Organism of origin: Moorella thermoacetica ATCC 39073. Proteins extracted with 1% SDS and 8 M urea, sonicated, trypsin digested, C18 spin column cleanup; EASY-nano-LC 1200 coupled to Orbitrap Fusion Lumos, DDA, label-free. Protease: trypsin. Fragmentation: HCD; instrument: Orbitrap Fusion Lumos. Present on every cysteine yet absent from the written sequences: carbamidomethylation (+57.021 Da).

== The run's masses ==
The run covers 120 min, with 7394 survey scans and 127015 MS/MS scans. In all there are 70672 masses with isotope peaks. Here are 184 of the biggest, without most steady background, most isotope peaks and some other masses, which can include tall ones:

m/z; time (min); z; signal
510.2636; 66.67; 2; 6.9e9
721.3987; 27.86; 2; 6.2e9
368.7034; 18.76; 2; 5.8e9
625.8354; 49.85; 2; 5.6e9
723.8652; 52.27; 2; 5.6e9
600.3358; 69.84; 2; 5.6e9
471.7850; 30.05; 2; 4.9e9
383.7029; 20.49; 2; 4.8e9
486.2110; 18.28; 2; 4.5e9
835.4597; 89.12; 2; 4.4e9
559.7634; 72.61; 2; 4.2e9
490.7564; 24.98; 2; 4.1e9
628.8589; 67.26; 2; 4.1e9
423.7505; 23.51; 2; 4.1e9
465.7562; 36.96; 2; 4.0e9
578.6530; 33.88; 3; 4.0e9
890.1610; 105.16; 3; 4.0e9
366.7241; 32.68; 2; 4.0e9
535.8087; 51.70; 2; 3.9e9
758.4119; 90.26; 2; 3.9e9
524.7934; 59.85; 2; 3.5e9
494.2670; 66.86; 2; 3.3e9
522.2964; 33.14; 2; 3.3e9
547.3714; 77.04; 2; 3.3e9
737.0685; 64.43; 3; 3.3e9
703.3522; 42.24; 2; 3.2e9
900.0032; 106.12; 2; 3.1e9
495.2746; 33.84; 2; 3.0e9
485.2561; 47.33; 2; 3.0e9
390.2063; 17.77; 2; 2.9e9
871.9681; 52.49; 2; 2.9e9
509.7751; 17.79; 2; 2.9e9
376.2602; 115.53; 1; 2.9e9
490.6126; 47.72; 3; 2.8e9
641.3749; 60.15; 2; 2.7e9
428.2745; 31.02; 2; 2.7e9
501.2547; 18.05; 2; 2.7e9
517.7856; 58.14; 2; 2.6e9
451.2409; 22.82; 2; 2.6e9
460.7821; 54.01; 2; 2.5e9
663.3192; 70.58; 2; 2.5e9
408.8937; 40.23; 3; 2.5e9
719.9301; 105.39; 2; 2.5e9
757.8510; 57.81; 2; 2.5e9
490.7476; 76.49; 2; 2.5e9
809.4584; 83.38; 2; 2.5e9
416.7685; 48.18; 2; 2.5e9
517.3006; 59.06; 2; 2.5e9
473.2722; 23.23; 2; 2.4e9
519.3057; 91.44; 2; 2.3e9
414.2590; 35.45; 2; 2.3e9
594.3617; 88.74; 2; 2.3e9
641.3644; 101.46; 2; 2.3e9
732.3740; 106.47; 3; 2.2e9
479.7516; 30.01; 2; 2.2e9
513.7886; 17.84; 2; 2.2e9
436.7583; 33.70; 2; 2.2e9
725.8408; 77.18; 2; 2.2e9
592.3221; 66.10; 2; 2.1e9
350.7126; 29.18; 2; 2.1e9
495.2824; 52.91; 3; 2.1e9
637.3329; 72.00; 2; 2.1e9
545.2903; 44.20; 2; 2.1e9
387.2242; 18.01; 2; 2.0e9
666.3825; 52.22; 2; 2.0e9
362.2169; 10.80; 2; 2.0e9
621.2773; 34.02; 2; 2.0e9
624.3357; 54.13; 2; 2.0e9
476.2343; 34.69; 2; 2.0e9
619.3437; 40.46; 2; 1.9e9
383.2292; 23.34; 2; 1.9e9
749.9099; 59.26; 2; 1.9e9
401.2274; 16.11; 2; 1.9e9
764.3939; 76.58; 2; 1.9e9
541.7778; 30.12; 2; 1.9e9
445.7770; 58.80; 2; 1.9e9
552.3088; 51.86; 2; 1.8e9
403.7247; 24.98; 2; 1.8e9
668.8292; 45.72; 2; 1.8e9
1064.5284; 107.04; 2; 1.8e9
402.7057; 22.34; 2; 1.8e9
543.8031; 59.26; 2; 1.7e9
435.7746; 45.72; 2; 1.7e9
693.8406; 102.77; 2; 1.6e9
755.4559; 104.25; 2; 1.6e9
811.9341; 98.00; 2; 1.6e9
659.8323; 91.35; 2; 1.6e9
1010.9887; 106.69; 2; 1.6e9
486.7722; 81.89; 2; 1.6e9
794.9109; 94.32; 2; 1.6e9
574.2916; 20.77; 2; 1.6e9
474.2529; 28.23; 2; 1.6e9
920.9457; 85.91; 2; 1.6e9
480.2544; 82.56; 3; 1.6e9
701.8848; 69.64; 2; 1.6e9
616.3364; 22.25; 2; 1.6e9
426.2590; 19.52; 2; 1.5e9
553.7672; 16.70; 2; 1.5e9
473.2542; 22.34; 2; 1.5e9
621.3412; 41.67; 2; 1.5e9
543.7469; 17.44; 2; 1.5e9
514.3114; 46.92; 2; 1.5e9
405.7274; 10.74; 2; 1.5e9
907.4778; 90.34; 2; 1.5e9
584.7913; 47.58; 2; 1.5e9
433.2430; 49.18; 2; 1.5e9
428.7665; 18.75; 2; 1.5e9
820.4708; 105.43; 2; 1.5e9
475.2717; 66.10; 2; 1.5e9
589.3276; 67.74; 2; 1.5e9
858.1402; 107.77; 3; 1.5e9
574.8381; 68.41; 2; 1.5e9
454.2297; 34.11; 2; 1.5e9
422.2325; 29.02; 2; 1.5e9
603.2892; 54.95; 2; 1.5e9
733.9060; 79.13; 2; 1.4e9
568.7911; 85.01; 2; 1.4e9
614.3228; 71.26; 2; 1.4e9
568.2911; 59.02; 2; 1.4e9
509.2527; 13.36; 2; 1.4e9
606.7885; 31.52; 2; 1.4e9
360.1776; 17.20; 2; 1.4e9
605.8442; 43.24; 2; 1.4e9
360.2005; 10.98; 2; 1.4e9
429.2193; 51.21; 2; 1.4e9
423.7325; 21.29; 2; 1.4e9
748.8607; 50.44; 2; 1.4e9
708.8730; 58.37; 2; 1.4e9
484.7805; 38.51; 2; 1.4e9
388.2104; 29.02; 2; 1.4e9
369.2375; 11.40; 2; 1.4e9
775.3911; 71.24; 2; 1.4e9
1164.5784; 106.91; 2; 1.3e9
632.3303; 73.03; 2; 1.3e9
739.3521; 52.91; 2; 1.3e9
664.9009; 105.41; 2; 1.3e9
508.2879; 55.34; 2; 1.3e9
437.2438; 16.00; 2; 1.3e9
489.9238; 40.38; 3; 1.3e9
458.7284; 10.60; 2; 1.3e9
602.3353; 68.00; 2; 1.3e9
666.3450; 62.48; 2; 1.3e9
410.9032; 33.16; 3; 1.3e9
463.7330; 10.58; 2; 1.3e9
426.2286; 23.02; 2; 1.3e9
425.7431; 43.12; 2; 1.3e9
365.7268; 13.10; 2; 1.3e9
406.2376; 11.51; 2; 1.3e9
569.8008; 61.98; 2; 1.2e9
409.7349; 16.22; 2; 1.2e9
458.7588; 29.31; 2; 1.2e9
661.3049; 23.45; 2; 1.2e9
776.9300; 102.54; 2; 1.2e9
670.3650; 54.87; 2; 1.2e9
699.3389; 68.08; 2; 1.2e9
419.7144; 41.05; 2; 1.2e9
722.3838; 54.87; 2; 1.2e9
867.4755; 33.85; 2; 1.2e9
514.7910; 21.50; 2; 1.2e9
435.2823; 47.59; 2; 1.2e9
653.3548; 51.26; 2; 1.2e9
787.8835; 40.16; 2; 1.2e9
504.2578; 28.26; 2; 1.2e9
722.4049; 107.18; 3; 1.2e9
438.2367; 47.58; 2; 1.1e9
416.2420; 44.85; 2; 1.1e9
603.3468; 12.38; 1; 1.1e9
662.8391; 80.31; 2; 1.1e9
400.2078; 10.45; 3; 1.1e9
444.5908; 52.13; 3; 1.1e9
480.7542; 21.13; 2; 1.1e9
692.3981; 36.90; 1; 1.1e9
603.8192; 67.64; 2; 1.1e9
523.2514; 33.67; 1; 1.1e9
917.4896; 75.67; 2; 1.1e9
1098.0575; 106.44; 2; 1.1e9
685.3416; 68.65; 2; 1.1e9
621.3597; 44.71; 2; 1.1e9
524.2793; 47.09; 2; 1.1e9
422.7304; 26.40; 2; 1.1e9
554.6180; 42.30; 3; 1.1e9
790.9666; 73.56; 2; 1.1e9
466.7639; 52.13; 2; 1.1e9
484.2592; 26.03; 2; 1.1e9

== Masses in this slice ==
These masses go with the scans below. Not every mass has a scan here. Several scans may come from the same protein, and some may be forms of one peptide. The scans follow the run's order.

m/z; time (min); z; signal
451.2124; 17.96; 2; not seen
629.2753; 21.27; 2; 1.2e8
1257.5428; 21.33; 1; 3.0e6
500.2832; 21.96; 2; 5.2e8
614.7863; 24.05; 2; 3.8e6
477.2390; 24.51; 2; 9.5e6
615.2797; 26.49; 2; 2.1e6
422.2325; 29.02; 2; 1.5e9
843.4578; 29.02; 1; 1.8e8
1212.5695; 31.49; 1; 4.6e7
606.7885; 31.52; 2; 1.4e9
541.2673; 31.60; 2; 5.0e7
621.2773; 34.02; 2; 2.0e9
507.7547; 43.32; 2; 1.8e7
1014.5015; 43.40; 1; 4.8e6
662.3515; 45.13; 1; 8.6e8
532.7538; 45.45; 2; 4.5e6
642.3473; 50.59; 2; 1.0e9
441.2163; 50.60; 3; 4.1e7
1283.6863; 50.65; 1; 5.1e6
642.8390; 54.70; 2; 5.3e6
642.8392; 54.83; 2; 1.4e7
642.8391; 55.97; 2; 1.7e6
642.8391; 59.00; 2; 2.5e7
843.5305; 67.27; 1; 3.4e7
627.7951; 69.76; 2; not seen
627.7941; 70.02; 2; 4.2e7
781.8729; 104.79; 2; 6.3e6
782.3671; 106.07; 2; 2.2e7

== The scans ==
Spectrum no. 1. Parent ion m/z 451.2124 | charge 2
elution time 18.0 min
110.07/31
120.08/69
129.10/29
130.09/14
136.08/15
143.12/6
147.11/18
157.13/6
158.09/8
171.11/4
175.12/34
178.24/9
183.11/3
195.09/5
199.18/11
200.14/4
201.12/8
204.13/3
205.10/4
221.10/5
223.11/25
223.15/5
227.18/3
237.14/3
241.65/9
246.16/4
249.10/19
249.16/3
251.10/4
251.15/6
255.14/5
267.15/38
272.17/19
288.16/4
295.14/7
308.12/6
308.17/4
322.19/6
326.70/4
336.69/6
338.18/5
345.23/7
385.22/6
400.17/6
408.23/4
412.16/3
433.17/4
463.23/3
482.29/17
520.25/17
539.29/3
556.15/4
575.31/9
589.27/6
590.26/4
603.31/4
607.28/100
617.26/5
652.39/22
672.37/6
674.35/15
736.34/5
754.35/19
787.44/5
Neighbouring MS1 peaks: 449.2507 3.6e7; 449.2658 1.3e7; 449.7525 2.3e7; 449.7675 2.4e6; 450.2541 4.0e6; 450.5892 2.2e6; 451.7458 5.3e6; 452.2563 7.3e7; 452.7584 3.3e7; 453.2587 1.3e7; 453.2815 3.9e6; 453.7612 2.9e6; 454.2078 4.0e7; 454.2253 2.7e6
First choice: FFSGSNSR
Certainty: 99%
From: Xylose isomerase (Moth_2026, Q2RGW7)
Marked peaks: 175.12: y1 | 463.23: y4 | 520.25: y5 | 607.28: y6 | 754.35: y7 | 295.14: b2 | 158.09: y1-NH3 | 589.27: y6-H2O | 590.26: y6-NH3 | 736.34: y7-H2O | 267.15: a2 | 120.08: imm. F

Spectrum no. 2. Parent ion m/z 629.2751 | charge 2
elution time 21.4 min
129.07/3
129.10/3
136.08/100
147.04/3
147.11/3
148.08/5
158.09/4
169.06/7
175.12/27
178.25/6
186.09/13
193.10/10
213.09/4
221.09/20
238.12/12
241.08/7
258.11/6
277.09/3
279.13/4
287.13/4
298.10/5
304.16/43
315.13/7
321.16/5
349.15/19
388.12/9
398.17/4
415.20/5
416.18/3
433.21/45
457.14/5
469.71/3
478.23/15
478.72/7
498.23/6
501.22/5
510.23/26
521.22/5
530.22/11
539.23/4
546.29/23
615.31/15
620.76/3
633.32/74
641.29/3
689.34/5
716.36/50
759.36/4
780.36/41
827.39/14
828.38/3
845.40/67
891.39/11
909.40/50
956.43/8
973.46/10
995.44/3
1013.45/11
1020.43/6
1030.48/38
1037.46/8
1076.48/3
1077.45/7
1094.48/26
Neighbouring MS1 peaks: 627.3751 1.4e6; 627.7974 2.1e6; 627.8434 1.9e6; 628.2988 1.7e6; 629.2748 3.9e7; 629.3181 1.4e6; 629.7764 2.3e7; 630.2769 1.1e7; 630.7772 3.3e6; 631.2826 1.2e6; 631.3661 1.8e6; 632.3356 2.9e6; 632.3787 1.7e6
First choice: YGQEM[Oxidation]SIEER
Certainty: 99%
From: Xylose isomerase (Moth_2026, Q2RGW7)
Marked peaks: 175.12: y1 | 304.16: y2 | 433.21: y3 | 546.29: y4 | 633.32: y5 | 780.36: y6 | 909.40: y7 | 1037.46: y8 | 1094.48: y9 | 221.09: b2 | 349.15: b3 | 158.09: y1-NH3 | 287.13: y2-NH3 | 416.18: y3-NH3 | 615.31: y5-H2O | 716.36: y6-CH4SO | 845.40: y7-CH4SO | 891.39: y7-H2O | 973.46: y8-CH4SO | 1020.43: y8-NH3 | 510.23: y8-H2O(2+) | 1030.48: y9-CH4SO | 1076.48: y9-H2O | 1077.45: y9-NH3 | 539.23: y9-NH3(2+) | 193.10: a2 | 321.16: a3 | 620.76: precursor-NH3(2+) | 186.09: int. GQ | 258.11: int. QE | 277.09: int. EM[Oxidation] | 315.13: int. GQE | 136.08: imm. Y

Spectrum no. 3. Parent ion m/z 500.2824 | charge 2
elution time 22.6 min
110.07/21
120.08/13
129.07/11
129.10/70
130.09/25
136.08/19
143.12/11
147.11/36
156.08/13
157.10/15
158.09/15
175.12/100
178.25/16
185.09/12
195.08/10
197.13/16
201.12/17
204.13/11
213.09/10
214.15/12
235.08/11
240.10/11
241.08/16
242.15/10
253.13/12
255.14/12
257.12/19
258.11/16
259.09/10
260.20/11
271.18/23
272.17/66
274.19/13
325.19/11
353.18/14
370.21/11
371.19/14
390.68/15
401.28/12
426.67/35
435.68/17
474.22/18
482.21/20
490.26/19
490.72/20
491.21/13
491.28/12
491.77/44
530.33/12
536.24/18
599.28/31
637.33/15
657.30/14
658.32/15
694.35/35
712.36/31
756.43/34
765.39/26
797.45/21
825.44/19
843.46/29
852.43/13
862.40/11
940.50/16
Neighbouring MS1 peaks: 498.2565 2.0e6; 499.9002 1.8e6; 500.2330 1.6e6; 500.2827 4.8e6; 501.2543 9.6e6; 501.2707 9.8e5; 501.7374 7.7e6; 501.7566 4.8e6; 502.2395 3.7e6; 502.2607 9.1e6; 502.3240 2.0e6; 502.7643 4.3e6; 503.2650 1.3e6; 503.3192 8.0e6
First choice: RSPEELIR
Certainty: 99%
From: Xylose isomerase (Moth_2026, Q2RGW7)
Marked peaks: 175.12: y1 | 401.28: y3 | 530.33: y4 | 756.43: y6 | 843.46: y7 | 599.28: b5 | 712.36: b6 | 825.44: b7 | 158.09: y1-NH3 | 271.18: y2-NH3 | 694.35: b6-H2O | 797.45: a7 | 491.28: precursor-H2O(2+) | 491.77: precursor-NH3(2+)

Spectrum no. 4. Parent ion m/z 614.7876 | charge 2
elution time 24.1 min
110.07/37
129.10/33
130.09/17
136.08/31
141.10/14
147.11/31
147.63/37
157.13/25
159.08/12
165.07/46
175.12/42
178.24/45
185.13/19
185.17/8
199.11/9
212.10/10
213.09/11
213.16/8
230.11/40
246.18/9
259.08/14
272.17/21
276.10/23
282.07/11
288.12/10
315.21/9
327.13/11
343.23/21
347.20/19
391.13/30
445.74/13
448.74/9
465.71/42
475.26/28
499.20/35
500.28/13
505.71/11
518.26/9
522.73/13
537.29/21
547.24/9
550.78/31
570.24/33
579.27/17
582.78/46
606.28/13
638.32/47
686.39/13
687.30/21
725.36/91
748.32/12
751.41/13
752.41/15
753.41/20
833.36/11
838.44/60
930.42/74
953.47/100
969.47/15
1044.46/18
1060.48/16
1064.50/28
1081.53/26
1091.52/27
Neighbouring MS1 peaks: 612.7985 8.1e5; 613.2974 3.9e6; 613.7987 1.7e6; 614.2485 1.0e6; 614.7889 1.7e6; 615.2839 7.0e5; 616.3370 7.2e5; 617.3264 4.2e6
First choice: M[Oxidation]QDLSYQATR
Certainty: 99%
From: Xylose isomerase (Moth_2026, Q2RGW7)
Marked peaks: 175.12: y1 | 347.20: y3 | 475.26: y4 | 638.32: y5 | 725.36: y6 | 838.44: y7 | 953.47: y8 | 1081.53: y9 | 276.10: b2 | 391.13: b3 | 1064.50: y9-NH3 | 212.10: b2-CH4SO | 259.08: b2-NH3 | 327.13: b3-CH4SO | 136.08: imm. Y

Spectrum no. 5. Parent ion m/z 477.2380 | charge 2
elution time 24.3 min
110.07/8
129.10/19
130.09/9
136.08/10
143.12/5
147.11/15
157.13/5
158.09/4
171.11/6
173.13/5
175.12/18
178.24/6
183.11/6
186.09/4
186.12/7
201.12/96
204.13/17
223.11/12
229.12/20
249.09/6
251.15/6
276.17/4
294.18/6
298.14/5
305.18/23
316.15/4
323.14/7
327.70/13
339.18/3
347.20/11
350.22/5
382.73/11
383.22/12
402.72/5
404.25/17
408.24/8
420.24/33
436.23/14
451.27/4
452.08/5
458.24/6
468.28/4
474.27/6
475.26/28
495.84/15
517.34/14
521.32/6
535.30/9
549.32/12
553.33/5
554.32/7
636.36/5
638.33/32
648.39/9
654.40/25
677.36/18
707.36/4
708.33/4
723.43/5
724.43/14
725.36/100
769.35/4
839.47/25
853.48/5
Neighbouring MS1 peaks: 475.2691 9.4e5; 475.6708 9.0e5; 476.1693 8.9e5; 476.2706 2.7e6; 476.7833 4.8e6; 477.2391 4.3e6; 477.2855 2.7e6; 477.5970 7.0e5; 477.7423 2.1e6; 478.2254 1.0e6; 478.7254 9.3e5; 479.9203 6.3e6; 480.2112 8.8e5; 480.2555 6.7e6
Against scan 4, the neutral mass is about 275.10 Da lighter. Recurring here: that scan's y1, y3, y4, y5 and y6.
First choice: DLSYQATR
Certainty: 99%
From: Xylose isomerase (Moth_2026, Q2RGW7)
Marked peaks: 175.12: y1 | 276.17: y2 | 347.20: y3 | 475.26: y4 | 638.33: y5 | 725.36: y6 | 229.12: b2 | 316.15: b3 | 158.09: y1-NH3 | 458.24: y4-NH3 | 708.33: y6-NH3 | 298.14: b3-H2O | 201.12: a2 | 136.08: imm. Y

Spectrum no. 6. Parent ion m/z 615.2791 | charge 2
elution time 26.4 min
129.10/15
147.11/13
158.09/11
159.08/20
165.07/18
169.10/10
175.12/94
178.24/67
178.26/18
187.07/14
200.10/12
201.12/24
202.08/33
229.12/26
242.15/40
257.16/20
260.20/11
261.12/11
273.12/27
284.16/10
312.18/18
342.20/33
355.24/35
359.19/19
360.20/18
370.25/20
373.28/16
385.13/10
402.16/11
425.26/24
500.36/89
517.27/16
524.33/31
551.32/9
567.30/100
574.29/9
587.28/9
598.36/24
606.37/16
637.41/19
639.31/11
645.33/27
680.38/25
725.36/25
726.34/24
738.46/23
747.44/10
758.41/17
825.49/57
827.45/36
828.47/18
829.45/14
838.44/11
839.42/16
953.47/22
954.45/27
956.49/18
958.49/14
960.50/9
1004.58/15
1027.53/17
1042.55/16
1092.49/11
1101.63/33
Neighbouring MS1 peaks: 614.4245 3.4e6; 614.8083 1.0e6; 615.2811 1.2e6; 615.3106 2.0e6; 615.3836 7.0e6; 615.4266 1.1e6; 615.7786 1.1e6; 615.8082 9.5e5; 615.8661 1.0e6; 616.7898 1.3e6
Compared with scan 4, this peptide measures about 0.98 Da heavier. The peaks in common include that scan's y1. Moved by the same mass: that scan's y5 to 639.31, y6 to 726.34, y7 to 839.42, y8 to 954.45.
First choice: M[Oxidation]QDLSYQ[Deamidated]ATR
Certainty: 65%
Runners-up: M[Oxidation]Q[Deamidated]DLSYQATR (5%)
From: Xylose isomerase (Moth_2026, Q2RGW7), if the peptide is right
Marked peaks (best match): 175.12: y1 | 639.31: y5 | 726.34: y6 | 839.42: y7 | 954.45: y8 | 158.09: y1-NH3

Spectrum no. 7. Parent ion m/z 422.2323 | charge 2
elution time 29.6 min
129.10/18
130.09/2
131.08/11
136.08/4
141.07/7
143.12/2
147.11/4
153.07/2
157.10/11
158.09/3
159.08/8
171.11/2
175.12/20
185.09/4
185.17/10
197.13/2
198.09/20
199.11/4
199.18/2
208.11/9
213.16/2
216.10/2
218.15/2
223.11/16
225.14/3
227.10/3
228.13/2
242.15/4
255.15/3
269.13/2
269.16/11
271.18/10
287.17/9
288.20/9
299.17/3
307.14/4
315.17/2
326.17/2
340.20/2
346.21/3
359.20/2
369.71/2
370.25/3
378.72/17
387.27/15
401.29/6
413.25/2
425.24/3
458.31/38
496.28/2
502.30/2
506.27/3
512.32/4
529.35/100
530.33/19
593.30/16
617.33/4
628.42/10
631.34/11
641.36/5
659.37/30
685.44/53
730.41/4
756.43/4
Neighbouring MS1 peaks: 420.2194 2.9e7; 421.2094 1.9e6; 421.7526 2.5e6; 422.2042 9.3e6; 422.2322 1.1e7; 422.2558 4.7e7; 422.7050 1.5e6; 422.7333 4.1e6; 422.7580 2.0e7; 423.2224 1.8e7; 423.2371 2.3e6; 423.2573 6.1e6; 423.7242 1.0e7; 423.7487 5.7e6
Relative to scan 3, the neutral mass is about 156.10 Da lighter. The peaks in common include that scan's y1, y3, y4 and y6.
First choice: SPEELIR
Certainty: 99%
From: Xylose isomerase (Moth_2026, Q2RGW7)
Marked peaks: 175.12: y1 | 288.20: y2 | 401.29: y3 | 530.33: y4 | 659.37: y5 | 756.43: y6 | 378.72: y6(2+) | 185.09: b2 | 158.09: y1-NH3 | 271.18: y2-NH3 | 512.32: y4-H2O | 641.36: y5-H2O | 369.71: y6-H2O(2+) | 157.10: a2
Probably co-isolated: GTGVAAVLR (2+, m/z 422.25): 159.08: b2 | 216.10: b3 | 315.17: b4 | 387.27: y3 | 458.31: y4 | 529.35: y5 | 628.42: y6 | 685.44: y7

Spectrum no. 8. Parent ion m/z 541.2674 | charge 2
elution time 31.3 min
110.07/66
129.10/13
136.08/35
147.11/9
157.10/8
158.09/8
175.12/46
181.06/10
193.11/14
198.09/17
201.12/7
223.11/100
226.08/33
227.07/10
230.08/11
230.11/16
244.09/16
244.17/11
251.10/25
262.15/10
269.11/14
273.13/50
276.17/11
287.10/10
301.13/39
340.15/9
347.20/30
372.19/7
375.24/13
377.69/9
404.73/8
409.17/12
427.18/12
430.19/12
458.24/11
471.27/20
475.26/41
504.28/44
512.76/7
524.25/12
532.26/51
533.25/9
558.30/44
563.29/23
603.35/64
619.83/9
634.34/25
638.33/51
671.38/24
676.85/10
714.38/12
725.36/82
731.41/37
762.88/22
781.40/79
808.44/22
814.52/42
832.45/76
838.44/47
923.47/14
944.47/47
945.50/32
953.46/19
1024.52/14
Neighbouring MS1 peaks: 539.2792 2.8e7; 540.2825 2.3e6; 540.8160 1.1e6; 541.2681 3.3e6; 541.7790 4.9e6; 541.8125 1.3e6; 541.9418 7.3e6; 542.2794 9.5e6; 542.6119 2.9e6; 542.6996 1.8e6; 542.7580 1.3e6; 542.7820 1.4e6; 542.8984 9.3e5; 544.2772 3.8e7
Relative to scan 5, the neutral mass is about 128.06 Da heavier. The peaks in common include that scan's y1, y2, y3, y4, y5 and y6.
First choice: QDLSYQATR
Certainty: 99%
From: Xylose isomerase (Moth_2026, Q2RGW7)
Marked peaks: 175.12: y1 | 276.17: y2 | 347.20: y3 | 475.26: y4 | 638.33: y5 | 725.36: y6 | 838.44: y7 | 953.46: y8 | 244.09: b2 | 158.09: y1-NH3 | 458.24: y4-NH3 | 226.08: b2-H2O | 227.07: b2-NH3 | 340.15: b3-NH3 | 427.18: b4-NH3 | 532.26: precursor-H2O(2+) | 136.08: imm. Y
Probably co-isolated: SYTQVEISR (2+, m/z 541.78): 251.10: b2 | 262.15: y2 | 375.24: y3 | 504.28: y4 | 603.35: y5 | 731.41: y6 | 832.45: y7

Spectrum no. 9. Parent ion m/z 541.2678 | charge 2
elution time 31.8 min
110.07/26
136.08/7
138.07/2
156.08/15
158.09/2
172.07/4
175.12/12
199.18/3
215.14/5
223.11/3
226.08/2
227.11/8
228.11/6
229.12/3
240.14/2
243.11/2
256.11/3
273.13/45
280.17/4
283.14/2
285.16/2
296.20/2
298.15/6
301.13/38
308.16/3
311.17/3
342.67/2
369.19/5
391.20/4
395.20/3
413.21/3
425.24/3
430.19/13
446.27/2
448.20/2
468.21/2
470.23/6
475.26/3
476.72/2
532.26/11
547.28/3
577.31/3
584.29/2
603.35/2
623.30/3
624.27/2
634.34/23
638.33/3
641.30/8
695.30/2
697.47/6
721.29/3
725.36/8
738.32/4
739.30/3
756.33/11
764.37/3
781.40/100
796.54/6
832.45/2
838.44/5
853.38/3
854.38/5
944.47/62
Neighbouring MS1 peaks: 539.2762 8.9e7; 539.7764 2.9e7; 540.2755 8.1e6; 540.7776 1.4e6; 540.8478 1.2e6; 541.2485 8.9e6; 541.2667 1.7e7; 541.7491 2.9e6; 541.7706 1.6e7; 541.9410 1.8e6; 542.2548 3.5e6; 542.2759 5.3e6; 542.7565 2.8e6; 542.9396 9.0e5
Same precursor as scan 8 and at about the same time. Shared peaks include that scan's y1, y4, y5, y6 and y7.
First choice: QDLSYQATR
Certainty: 90%
From: Xylose isomerase (Moth_2026, Q2RGW7)
Marked peaks: 175.12: y1 | 475.26: y4 | 638.33: y5 | 725.36: y6 | 838.44: y7 | 158.09: y1-NH3 | 226.08: b2-H2O | 532.26: precursor-H2O(2+) | 136.08: imm. Y
Probably co-isolated: HYFGMTVAR (2+, m/z 541.27): 301.13: b2 | 446.27: y4 | 448.20: b3 | 577.31: y5 | 634.34: y6 | 781.40: y7 | 944.47: y8

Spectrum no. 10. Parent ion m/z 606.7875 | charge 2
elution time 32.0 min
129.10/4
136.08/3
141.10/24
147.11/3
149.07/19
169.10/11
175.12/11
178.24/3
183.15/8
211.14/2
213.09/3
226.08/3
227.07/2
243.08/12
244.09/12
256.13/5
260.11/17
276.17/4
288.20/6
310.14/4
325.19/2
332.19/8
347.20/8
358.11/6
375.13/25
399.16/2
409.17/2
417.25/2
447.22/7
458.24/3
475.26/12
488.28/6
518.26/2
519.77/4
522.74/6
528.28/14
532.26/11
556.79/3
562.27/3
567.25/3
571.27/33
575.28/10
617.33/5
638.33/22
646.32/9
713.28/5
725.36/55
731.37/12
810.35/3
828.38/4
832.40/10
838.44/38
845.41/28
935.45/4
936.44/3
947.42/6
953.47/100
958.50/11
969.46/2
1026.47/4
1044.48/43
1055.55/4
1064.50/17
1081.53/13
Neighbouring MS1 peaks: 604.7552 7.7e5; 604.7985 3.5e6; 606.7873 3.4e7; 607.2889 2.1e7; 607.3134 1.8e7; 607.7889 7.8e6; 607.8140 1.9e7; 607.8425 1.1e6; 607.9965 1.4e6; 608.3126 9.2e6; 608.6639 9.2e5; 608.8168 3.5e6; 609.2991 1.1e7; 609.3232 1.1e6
Compared with scan 4, the neutral mass is about 16.00 Da lighter. The peaks in common include scan 4's y1, y3, y4, y5, y6, y7, y8 and y9. Shifted by that mass: that scan's b2 to 260.11, b3 to 375.13.
First choice: MQDLSYQATR
Certainty: 99%
From: Xylose isomerase (Moth_2026, Q2RGW7)
Marked peaks: 175.12: y1 | 276.17: y2 | 347.20: y3 | 475.26: y4 | 638.33: y5 | 725.36: y6 | 838.44: y7 | 953.47: y8 | 1081.53: y9 | 260.11: b2 | 375.13: b3 | 458.24: y4-NH3 | 935.45: y8-H2O | 936.44: y8-NH3 | 1064.50: y9-NH3 | 532.26: y9-H2O(2+) | 243.08: b2-NH3 | 358.11: b3-NH3 | 244.09: int. QD | 136.08: imm. Y

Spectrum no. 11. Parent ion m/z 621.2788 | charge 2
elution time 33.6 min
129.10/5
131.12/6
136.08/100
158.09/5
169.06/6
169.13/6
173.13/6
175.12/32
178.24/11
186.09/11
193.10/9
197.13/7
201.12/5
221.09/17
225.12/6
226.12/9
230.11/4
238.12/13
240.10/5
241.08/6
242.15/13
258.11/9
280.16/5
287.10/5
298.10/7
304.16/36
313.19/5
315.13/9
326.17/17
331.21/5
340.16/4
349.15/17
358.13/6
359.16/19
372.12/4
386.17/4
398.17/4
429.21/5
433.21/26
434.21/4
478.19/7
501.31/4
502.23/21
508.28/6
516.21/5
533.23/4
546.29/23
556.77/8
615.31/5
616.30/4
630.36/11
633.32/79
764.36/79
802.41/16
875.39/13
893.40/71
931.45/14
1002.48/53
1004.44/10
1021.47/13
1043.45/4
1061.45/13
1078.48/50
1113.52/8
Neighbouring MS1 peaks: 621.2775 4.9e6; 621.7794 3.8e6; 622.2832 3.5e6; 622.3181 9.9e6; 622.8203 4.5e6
Relative to scan 2, this peptide measures about 15.99 Da lighter. Recurring here: that scan's b2, b3, y1, y2, y3, y4 and y5. Moved by the same mass: that scan's y6 to 764.36, y7 to 893.40, y8 to 1021.47, y9 to 1078.48.
First choice: YGQEMSIEER
Certainty: 99%
From: Xylose isomerase (Moth_2026, Q2RGW7)
Marked peaks: 175.12: y1 | 304.16: y2 | 433.21: y3 | 546.29: y4 | 633.32: y5 | 764.36: y6 | 893.40: y7 | 1021.47: y8 | 1078.48: y9 | 221.09: b2 | 349.15: b3 | 478.19: b4 | 158.09: y1-NH3 | 615.31: y5-H2O | 875.39: y7-H2O | 1004.44: y8-NH3 | 502.23: y8-H2O(2+) | 1061.45: y9-NH3 | 193.10: a2 | 173.13: int. SI-CO | 186.09: int. GQ | 201.12: int. SI | 230.11: int. QE-CO | 240.10: int. QE-H2O | 258.11: int. QE | 315.13: int. GQE | 136.08: imm. Y

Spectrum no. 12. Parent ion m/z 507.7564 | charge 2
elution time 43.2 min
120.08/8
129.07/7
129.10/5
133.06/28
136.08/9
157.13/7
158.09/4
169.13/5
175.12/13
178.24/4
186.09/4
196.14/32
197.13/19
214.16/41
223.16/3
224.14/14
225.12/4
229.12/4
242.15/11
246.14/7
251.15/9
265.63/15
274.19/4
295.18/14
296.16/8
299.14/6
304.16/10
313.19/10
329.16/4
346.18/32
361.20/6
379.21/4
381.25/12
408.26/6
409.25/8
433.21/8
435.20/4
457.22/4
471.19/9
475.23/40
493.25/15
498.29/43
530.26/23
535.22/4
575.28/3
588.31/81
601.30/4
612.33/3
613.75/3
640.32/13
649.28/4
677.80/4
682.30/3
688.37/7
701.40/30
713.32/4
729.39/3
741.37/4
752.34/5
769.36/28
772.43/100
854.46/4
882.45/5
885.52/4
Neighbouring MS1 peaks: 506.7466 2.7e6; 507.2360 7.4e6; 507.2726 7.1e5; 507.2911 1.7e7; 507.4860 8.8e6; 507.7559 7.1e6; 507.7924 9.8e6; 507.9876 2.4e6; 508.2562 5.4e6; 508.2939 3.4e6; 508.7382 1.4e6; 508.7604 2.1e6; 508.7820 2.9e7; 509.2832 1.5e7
First choice: HLQNFELN
Certainty: 99%
From: Xylose isomerase (Moth_2026, Q2RGW7)
Marked peaks: 133.06: y1 | 246.14: y2 | 251.15: b2 | 379.21: b3 | 493.25: b4 | 640.32: b5 | 769.36: b6 | 882.45: b7 | 229.12: y2-NH3 | 361.20: b3-H2O | 752.34: b6-NH3 | 223.16: a2 | 612.33: a5 | 741.37: a6 | 120.08: imm. F

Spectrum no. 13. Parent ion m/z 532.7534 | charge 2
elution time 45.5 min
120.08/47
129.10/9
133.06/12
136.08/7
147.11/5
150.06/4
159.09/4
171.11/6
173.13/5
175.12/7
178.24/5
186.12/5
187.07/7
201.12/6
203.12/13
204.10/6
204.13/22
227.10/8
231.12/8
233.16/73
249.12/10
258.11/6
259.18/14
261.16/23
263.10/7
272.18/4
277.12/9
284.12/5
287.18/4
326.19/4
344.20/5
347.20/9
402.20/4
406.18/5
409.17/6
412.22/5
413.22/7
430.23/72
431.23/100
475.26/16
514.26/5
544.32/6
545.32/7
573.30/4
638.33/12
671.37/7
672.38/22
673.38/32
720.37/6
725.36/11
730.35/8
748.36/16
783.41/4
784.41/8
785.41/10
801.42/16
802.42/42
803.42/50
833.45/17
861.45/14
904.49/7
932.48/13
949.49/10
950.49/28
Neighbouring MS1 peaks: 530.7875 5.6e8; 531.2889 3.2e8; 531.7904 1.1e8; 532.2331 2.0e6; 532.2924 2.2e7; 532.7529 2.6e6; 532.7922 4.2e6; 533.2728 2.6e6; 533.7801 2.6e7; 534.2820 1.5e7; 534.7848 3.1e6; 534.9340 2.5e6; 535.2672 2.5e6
Relative to scan 8, this peptide measures about 17.03 Da lighter. Shared peaks include that scan's y1, y3, y4, y5 and y6.
First choice: [Gln->pyro-Glu]-QDLSYQATR
Certainty: 90%
From: Xylose isomerase (Moth_2026, Q2RGW7)
Marked peaks: 175.12: y1 | 347.20: y3 | 475.26: y4 | 638.33: y5 | 725.36: y6 | 409.17: b4-H2O | 136.08: imm. Y

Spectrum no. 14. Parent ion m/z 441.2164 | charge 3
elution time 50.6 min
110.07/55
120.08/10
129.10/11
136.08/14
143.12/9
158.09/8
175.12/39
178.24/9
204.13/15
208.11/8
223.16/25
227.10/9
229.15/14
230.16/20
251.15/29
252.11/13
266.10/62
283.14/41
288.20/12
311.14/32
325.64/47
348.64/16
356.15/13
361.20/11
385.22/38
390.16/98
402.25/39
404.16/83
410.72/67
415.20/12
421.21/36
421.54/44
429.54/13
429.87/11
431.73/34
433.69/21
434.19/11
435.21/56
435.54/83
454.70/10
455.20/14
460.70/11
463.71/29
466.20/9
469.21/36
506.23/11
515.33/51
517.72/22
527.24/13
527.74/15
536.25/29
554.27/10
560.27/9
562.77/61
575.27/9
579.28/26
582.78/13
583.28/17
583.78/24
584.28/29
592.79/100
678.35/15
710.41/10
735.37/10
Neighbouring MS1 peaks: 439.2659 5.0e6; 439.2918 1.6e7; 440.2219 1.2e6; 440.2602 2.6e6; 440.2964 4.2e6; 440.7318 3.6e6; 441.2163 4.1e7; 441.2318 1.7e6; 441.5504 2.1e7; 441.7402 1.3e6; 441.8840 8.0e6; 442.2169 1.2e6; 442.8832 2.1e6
First choice: HLQNFELNLR + a calcium ion in place of two protons (+37.947 Da) (site open)
Certainty: 90%
From: Xylose isomerase (Moth_2026, Q2RGW7)
Marked peaks: 175.12: y1 | 288.20: y2 | 402.25: y3 | 515.33: y4 | 536.25: y8(2+) | 592.79: y9(2+) | 251.15: b2 | 404.16: b6(2+) | 460.70: b7(2+) | 517.72: b8(2+) | 158.09: y1-NH3 | 385.22: y3-NH3 | 463.71: y7-NH3(2+) | 527.24: y8-H2O(2+) | 527.74: y8-NH3(2+) | 583.78: y9-H2O(2+) | 584.28: y9-NH3(2+) | 361.20: b3-H2O | 223.16: a2 | 435.21: precursor-H2O(3+) | 435.54: precursor-NH3(3+) | 110.07: imm. H | 120.08: imm. F

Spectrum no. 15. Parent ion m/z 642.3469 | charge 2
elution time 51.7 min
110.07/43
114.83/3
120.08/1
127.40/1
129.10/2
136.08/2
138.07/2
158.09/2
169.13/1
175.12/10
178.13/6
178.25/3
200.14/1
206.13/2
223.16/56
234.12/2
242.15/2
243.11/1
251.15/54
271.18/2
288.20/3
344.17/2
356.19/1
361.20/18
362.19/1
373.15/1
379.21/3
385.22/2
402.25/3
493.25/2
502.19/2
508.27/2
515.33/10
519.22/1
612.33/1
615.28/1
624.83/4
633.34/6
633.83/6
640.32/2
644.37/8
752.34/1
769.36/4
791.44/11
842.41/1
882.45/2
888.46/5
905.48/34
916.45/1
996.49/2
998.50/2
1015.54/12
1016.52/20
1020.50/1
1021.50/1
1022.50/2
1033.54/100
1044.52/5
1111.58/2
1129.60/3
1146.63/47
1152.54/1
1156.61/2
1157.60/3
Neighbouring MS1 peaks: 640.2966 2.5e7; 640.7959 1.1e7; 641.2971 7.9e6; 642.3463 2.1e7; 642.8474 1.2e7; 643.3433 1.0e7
Compared with scan 14, the neutral mass is about 37.95 Da lighter. The peaks in common include that scan's b2, y1, y2, y3 and y4.
First choice: HLQNFELNLR
Certainty: 99%
From: Xylose isomerase (Moth_2026, Q2RGW7)
Marked peaks: 175.12: y1 | 288.20: y2 | 402.25: y3 | 515.33: y4 | 644.37: y5 | 791.44: y6 | 905.48: y7 | 1033.54: y8 | 1146.63: y9 | 251.15: b2 | 379.21: b3 | 493.25: b4 | 640.32: b5 | 769.36: b6 | 882.45: b7 | 996.49: b8 | 158.09: y1-NH3 | 271.18: y2-NH3 | 385.22: y3-NH3 | 888.46: y7-NH3 | 1015.54: y8-H2O | 1016.52: y8-NH3 | 508.27: y8-H2O(2+) | 1129.60: y9-NH3 | 361.20: b3-H2O | 752.34: b6-NH3 | 223.16: a2 | 612.33: a5 | 633.34: precursor-H2O(2+) | 633.83: precursor-NH3(2+) | 242.15: int. LQ | 243.11: int. QN | 356.19: int. LQN | 519.22: int. QNFE | 110.07: imm. H | 120.08: imm. F

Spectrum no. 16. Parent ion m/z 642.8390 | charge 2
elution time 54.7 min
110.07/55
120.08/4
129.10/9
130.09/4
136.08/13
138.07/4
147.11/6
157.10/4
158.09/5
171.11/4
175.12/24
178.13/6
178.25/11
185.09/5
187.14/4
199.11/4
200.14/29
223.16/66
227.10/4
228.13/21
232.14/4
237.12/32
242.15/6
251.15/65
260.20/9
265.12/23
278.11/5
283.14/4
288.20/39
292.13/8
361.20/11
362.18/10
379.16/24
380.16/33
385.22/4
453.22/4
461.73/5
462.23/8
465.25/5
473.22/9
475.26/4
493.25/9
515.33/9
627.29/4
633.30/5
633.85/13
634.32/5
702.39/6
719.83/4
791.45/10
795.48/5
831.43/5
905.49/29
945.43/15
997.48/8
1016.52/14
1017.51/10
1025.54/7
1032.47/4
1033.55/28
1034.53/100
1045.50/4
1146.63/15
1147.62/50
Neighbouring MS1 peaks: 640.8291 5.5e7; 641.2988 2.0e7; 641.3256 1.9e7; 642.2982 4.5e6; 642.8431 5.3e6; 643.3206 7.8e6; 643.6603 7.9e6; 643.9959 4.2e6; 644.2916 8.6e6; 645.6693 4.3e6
Compared with scan 15, the neutral mass is about 0.98 Da heavier. Shared peaks include scan 15's b2, y1, y2, y4, y6 and y7. Moved by the same mass: that scan's b8 to 997.48, y8 to 1034.53, y9 to 1147.62.
First choice: HLQ[Deamidated]NFELNLR
Certainty: 90%
Runners-up: HLQN[Deamidated]FELNLR (5%)
From: Xylose isomerase (Moth_2026, Q2RGW7)
Marked peaks (best match): 175.12: y1 | 288.20: y2 | 515.33: y4 | 791.45: y6 | 905.49: y7 | 1034.53: y8 | 1147.62: y9 | 251.15: b2 | 997.48: b8 | 158.09: y1-NH3 | 385.22: y3-NH3 | 1016.52: y8-H2O | 1017.51: y8-NH3 | 362.18: b3-H2O | 223.16: a2 | 634.32: precursor-NH3(2+) | 200.14: int. LN-CO | 228.13: int. LN | 110.07: imm. H | 120.08: imm. F

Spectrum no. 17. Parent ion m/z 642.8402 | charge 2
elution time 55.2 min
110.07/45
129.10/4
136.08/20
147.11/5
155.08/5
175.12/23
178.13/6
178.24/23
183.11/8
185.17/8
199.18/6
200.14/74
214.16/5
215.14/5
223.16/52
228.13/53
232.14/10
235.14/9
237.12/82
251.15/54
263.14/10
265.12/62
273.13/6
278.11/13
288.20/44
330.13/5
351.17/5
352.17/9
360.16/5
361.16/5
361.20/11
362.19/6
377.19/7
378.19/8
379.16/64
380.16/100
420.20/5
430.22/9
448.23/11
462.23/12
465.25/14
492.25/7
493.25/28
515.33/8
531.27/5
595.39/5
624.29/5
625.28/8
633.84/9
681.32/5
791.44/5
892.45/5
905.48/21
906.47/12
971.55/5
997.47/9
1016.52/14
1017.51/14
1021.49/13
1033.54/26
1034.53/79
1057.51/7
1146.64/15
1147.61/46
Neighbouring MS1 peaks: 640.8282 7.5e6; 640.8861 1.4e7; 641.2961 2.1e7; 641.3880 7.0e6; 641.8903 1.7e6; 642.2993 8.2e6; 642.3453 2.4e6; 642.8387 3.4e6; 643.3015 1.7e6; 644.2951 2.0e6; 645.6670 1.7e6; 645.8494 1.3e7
First choice: HLQ[Deamidated]NFELNLR
Certainty: 45%
Runners-up: HLQN[Deamidated]FELNLR (40%); HLQNFELN[Deamidated]LR (10%)
From: Xylose isomerase (Moth_2026, Q2RGW7)
Marked peaks (best match): 175.12: y1 | 288.20: y2 | 515.33: y4 | 791.44: y6 | 905.48: y7 | 1034.53: y8 | 1147.61: y9 | 251.15: b2 | 997.47: b8 | 1016.52: y8-H2O | 362.19: b3-H2O | 223.16: a2 | 633.84: precursor-H2O(2+) | 110.07: imm. H

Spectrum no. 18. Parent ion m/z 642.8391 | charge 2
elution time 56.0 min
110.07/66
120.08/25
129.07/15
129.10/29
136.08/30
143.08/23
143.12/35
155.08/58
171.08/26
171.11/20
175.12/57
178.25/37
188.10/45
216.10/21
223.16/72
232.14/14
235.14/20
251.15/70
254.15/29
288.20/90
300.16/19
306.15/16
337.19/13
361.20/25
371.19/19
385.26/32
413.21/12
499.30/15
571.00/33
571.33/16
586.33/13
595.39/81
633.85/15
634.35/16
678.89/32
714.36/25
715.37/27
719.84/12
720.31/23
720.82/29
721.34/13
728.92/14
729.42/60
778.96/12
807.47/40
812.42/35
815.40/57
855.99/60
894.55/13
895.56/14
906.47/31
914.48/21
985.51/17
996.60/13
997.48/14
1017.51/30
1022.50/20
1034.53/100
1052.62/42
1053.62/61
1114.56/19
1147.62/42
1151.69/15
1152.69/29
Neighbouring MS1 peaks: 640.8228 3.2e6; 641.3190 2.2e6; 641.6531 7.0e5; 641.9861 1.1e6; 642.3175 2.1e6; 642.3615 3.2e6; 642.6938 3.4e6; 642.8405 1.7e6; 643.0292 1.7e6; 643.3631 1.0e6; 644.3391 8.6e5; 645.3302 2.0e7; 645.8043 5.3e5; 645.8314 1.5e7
Same precursor as scan 16. A modification may sit on another residue here, which would move the fragments between the two sites. Shared peaks include scan 16's b2, b8, y1, y2, y8 and y9.
First choice: HLQNFELN[Deamidated]LR
Certainty: 95%
From: Xylose isomerase (Moth_2026, Q2RGW7)
Marked peaks: 175.12: y1 | 288.20: y2 | 906.47: y7 | 1034.53: y8 | 1147.62: y9 | 251.15: b2 | 997.48: b8 | 499.30: y4-NH3 | 1017.51: y8-NH3 | 361.20: b3-H2O | 223.16: a2 | 110.07: imm. H | 120.08: imm. F

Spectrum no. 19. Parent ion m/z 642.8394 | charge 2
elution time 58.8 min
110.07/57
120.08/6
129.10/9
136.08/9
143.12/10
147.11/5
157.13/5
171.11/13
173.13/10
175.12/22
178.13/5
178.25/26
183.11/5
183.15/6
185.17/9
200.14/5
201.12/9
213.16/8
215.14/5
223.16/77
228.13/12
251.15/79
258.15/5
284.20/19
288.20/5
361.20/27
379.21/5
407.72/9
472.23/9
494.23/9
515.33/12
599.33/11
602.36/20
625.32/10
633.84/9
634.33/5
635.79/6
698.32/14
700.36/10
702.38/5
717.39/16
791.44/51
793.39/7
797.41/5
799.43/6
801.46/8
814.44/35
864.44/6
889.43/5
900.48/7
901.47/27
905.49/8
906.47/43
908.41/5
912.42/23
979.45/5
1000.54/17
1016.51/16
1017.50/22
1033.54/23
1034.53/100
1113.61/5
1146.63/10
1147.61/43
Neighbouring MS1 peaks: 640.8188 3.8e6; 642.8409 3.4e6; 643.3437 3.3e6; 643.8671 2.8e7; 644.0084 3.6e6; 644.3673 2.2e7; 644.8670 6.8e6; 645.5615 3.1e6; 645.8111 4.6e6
Same precursor as scan 18, but 3 min later. A modification may sit on another residue here, which would move the fragments between the two sites. Recurring here: that scan's b2, y1, y2, y7, y8 and y9.
First choice: HLQN[Deamidated]FELNLR
Certainty: 99%
From: Xylose isomerase (Moth_2026, Q2RGW7)
Marked peaks: 175.12: y1 | 288.20: y2 | 515.33: y4 | 791.44: y6 | 906.47: y7 | 1034.53: y8 | 1147.61: y9 | 251.15: b2 | 379.21: b3 | 494.23: b4 | 889.43: y7-NH3 | 1016.51: y8-H2O | 1017.50: y8-NH3 | 361.20: b3-H2O | 223.16: a2 | 633.84: precursor-H2O(2+) | 634.33: precursor-NH3(2+) | 200.14: int. LN-CO | 228.13: int. LN | 110.07: imm. H | 120.08: imm. F

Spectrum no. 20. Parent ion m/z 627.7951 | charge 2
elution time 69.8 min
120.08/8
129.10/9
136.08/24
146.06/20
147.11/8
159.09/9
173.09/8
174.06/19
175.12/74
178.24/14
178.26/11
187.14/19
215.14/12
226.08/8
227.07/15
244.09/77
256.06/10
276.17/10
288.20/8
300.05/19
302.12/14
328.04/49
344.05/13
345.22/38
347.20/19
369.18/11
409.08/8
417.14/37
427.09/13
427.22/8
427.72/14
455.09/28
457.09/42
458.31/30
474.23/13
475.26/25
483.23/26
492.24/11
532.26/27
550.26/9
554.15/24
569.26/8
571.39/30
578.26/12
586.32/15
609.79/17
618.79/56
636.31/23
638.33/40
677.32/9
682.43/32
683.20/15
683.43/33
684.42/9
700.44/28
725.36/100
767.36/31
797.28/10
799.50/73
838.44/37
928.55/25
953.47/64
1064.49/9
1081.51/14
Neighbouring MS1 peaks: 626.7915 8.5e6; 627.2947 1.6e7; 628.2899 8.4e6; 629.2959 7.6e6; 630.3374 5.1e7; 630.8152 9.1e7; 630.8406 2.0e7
Relative to scan 10, the neutral mass is about 42.02 Da heavier. The peaks in common include scan 10's y1, y2, y3, y4, y5, y6, y7 and y8. Moved by the same mass: scan 10's b2 to 302.12, b3 to 417.14.
First choice: [Acetyl]-MQDLSYQATR
Certainty: 99%
From: Xylose isomerase (Moth_2026, Q2RGW7)
Marked peaks: 175.12: y1 | 276.17: y2 | 347.20: y3 | 475.26: y4 | 638.33: y5 | 725.36: y6 | 838.44: y7 | 953.47: y8 | 174.06: b1 | 302.12: b2 | 417.14: b3 | 1064.49: y9-NH3 | 532.26: y9-H2O(2+) | 146.06: a1 | 618.79: precursor-H2O(2+) | 136.08: imm. Y

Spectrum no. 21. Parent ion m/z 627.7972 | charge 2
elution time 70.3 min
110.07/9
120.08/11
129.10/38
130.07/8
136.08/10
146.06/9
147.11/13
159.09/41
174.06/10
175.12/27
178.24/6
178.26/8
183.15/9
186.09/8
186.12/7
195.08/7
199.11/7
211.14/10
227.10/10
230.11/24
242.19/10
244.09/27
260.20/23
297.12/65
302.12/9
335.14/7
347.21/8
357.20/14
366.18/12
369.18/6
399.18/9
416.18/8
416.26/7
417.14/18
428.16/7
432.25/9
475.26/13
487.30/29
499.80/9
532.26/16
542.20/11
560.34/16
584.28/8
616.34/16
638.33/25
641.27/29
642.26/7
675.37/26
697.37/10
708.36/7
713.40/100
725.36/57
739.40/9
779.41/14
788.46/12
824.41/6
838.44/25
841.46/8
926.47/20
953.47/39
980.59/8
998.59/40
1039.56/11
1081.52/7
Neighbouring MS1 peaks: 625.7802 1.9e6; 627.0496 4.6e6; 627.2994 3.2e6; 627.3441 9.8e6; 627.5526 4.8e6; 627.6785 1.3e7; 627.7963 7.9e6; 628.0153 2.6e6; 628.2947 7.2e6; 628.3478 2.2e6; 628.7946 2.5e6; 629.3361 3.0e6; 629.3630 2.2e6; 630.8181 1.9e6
Same precursor as scan 20. Recurring here: scan 20's b3, y1, y3, y4, y5, y6, y7 and y8.
First choice: [Acetyl]-MQDLSYQATR
Certainty: 90%
From: Xylose isomerase (Moth_2026, Q2RGW7)
Marked peaks: 175.12: y1 | 347.21: y3 | 475.26: y4 | 638.33: y5 | 725.36: y6 | 838.44: y7 | 953.47: y8 | 1081.52: y9 | 174.06: b1 | 302.12: b2 | 417.14: b3 | 532.26: y9-H2O(2+) | 146.06: a1 | 136.08: imm. Y
Probably co-isolated: TQLLDHAFLQPEAAVAR (3+, m/z 627.34): 230.11: b2 | 416.26: y4 | 487.30: y5 | 616.34: y6 | 713.40: y7 | 779.41: b7 | 841.46: y8 | 926.47: b8 | 1039.56: b9

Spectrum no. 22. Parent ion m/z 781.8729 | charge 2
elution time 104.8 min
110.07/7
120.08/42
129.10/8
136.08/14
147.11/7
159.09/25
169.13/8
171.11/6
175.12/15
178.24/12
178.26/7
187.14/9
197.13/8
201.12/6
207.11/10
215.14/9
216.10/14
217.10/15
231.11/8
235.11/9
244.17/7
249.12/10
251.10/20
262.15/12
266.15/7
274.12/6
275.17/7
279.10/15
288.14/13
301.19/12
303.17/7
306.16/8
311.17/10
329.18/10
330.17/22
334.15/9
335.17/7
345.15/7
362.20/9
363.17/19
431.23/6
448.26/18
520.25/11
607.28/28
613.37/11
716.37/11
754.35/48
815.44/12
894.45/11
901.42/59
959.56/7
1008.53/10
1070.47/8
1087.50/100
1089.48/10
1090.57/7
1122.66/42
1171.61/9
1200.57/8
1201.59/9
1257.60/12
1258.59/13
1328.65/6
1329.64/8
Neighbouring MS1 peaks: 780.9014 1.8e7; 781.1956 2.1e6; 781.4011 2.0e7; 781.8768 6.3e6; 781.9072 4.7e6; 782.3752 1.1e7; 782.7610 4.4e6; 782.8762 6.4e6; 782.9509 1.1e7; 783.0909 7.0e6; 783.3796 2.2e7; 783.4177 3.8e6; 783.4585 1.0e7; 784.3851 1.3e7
Relative to scan 1, this peptide measures about 661.32 Da heavier. Recurring here: scan 1's y1, y5, y6 and y7.
First choice: FSAGIWFFSGSNSR
Certainty: 99%
From: Xylose isomerase (Moth_2026, Q2RGW7)
Marked peaks: 175.12: y1 | 262.15: y2 | 520.25: y5 | 607.28: y6 | 754.35: y7 | 901.42: y8 | 1087.50: y9 | 1200.57: y10 | 1257.60: y11 | 1328.65: y12 | 235.11: b2 | 363.17: b4 | 1070.47: y9-NH3 | 217.10: b2-H2O | 288.14: b3-H2O | 345.15: b4-H2O | 207.11: a2 | 335.17: a4 | 171.11: int. GI | 216.10: int. SAG | 306.16: int. WF-CO | 329.18: int. SAGI | 334.15: int. WF | 120.08: imm. F | 159.09: imm. W | 1329.64: y12 iso1

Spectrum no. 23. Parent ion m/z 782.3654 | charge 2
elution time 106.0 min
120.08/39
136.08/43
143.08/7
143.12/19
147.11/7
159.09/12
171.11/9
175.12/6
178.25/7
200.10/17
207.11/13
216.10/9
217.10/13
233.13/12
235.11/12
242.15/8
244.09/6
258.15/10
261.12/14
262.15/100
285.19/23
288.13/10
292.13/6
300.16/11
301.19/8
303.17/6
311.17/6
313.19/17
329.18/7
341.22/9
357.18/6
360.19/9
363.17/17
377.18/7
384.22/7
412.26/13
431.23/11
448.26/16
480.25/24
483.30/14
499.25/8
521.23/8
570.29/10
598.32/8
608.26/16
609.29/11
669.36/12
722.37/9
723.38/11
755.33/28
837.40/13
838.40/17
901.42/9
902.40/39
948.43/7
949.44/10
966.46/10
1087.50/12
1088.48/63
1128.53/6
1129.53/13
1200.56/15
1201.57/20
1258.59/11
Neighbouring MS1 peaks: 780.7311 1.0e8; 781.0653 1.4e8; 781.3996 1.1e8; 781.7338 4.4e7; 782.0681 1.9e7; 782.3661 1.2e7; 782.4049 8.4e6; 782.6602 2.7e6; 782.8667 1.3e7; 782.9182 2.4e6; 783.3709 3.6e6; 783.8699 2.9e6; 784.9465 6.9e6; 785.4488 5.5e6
Relative to scan 22, this peptide measures about 0.99 Da heavier. The peaks in common include scan 22's b2, b4, y1 and y2. Moved by the same mass: scan 22's y5 to 521.23, y6 to 608.26, y7 to 755.33, y8 to 902.40, y9 to 1088.48.
First choice: FSAGIWFFSGSN[Deamidated]SR
Certainty: 99%
From: Xylose isomerase (Moth_2026, Q2RGW7)
Marked peaks: 175.12: y1 | 262.15: y2 | 377.18: y3 | 521.23: y5 | 608.26: y6 | 755.33: y7 | 902.40: y8 | 1088.48: y9 | 1201.57: y10 | 1258.59: y11 | 235.11: b2 | 363.17: b4 | 217.10: b2-H2O | 288.13: b3-H2O | 207.11: a2 | 143.12: int. GI-CO | 171.11: int. GI | 216.10: int. SAG | 242.15: int. AGI | 292.13: int. FSG | 329.18: int. SAGI | 120.08: imm. F | 159.09: imm. W

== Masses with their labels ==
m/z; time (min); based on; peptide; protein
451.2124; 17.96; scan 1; FFSGSNSR; Xylose isomerase (Q2RGW7)
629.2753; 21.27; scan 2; YGQEM[Oxidation]SIEER; Xylose isomerase (Q2RGW7)
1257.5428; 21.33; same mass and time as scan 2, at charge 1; YGQEM[Oxidation]SIEER; Xylose isomerase (Q2RGW7)
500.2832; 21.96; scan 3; RSPEELIR; Xylose isomerase (Q2RGW7)
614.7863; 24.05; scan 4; M[Oxidation]QDLSYQATR; Xylose isomerase (Q2RGW7)
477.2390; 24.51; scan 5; DLSYQATR; Xylose isomerase (Q2RGW7)
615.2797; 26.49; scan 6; M[Oxidation]QDLSYQ[Deamidated]ATR (uncertain); Xylose isomerase (Q2RGW7), if the peptide is right
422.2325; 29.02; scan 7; SPEELIR; Xylose isomerase (Q2RGW7)
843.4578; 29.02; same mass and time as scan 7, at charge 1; SPEELIR; Xylose isomerase (Q2RGW7)
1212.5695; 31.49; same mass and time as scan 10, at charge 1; MQDLSYQATR; Xylose isomerase (Q2RGW7)
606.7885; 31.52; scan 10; MQDLSYQATR; Xylose isomerase (Q2RGW7)
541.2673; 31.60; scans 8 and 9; QDLSYQATR; Xylose isomerase (Q2RGW7)
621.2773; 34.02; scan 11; YGQEMSIEER; Xylose isomerase (Q2RGW7)
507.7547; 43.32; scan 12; HLQNFELN; Xylose isomerase (Q2RGW7)
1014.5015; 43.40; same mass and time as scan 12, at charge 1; HLQNFELN; Xylose isomerase (Q2RGW7)
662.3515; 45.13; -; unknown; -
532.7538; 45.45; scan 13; [Gln->pyro-Glu]-QDLSYQATR; Xylose isomerase (Q2RGW7)
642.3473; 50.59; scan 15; HLQNFELNLR; Xylose isomerase (Q2RGW7)
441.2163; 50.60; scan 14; HLQNFELNLR with a calcium ion in place of two protons (+37.947 Da); the site is not settled; Xylose isomerase (Q2RGW7)
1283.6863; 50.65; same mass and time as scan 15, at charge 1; HLQNFELNLR; Xylose isomerase (Q2RGW7)
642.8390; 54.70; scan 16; HLQ[Deamidated]NFELNLR (site uncertain); Xylose isomerase (Q2RGW7)
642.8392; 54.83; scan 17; HLQ[Deamidated]NFELNLR (site uncertain); Xylose isomerase (Q2RGW7)
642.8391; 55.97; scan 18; HLQNFELN[Deamidated]LR; Xylose isomerase (Q2RGW7)
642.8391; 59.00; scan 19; HLQN[Deamidated]FELNLR; Xylose isomerase (Q2RGW7)
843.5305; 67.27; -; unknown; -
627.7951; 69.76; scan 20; [Acetyl]-MQDLSYQATR; Xylose isomerase (Q2RGW7)
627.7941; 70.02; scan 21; [Acetyl]-MQDLSYQATR; Xylose isomerase (Q2RGW7)
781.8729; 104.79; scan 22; FSAGIWFFSGSNSR; Xylose isomerase (Q2RGW7)
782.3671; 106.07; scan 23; FSAGIWFFSGSN[Deamidated]SR; Xylose isomerase (Q2RGW7)

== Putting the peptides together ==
- Scans 1, 2, 3, 4, 5, 7, 8, 9, 10, 11, 12, 13, 14, 15, 16, 17, 18, 19, 20, 21, 22 and 23: 10 peptides of Xylose isomerase (Moth_2026, Q2RGW7). These scans cover residues 1-42 and 47-56 of its 380 residues. Scan 6 may belong here too.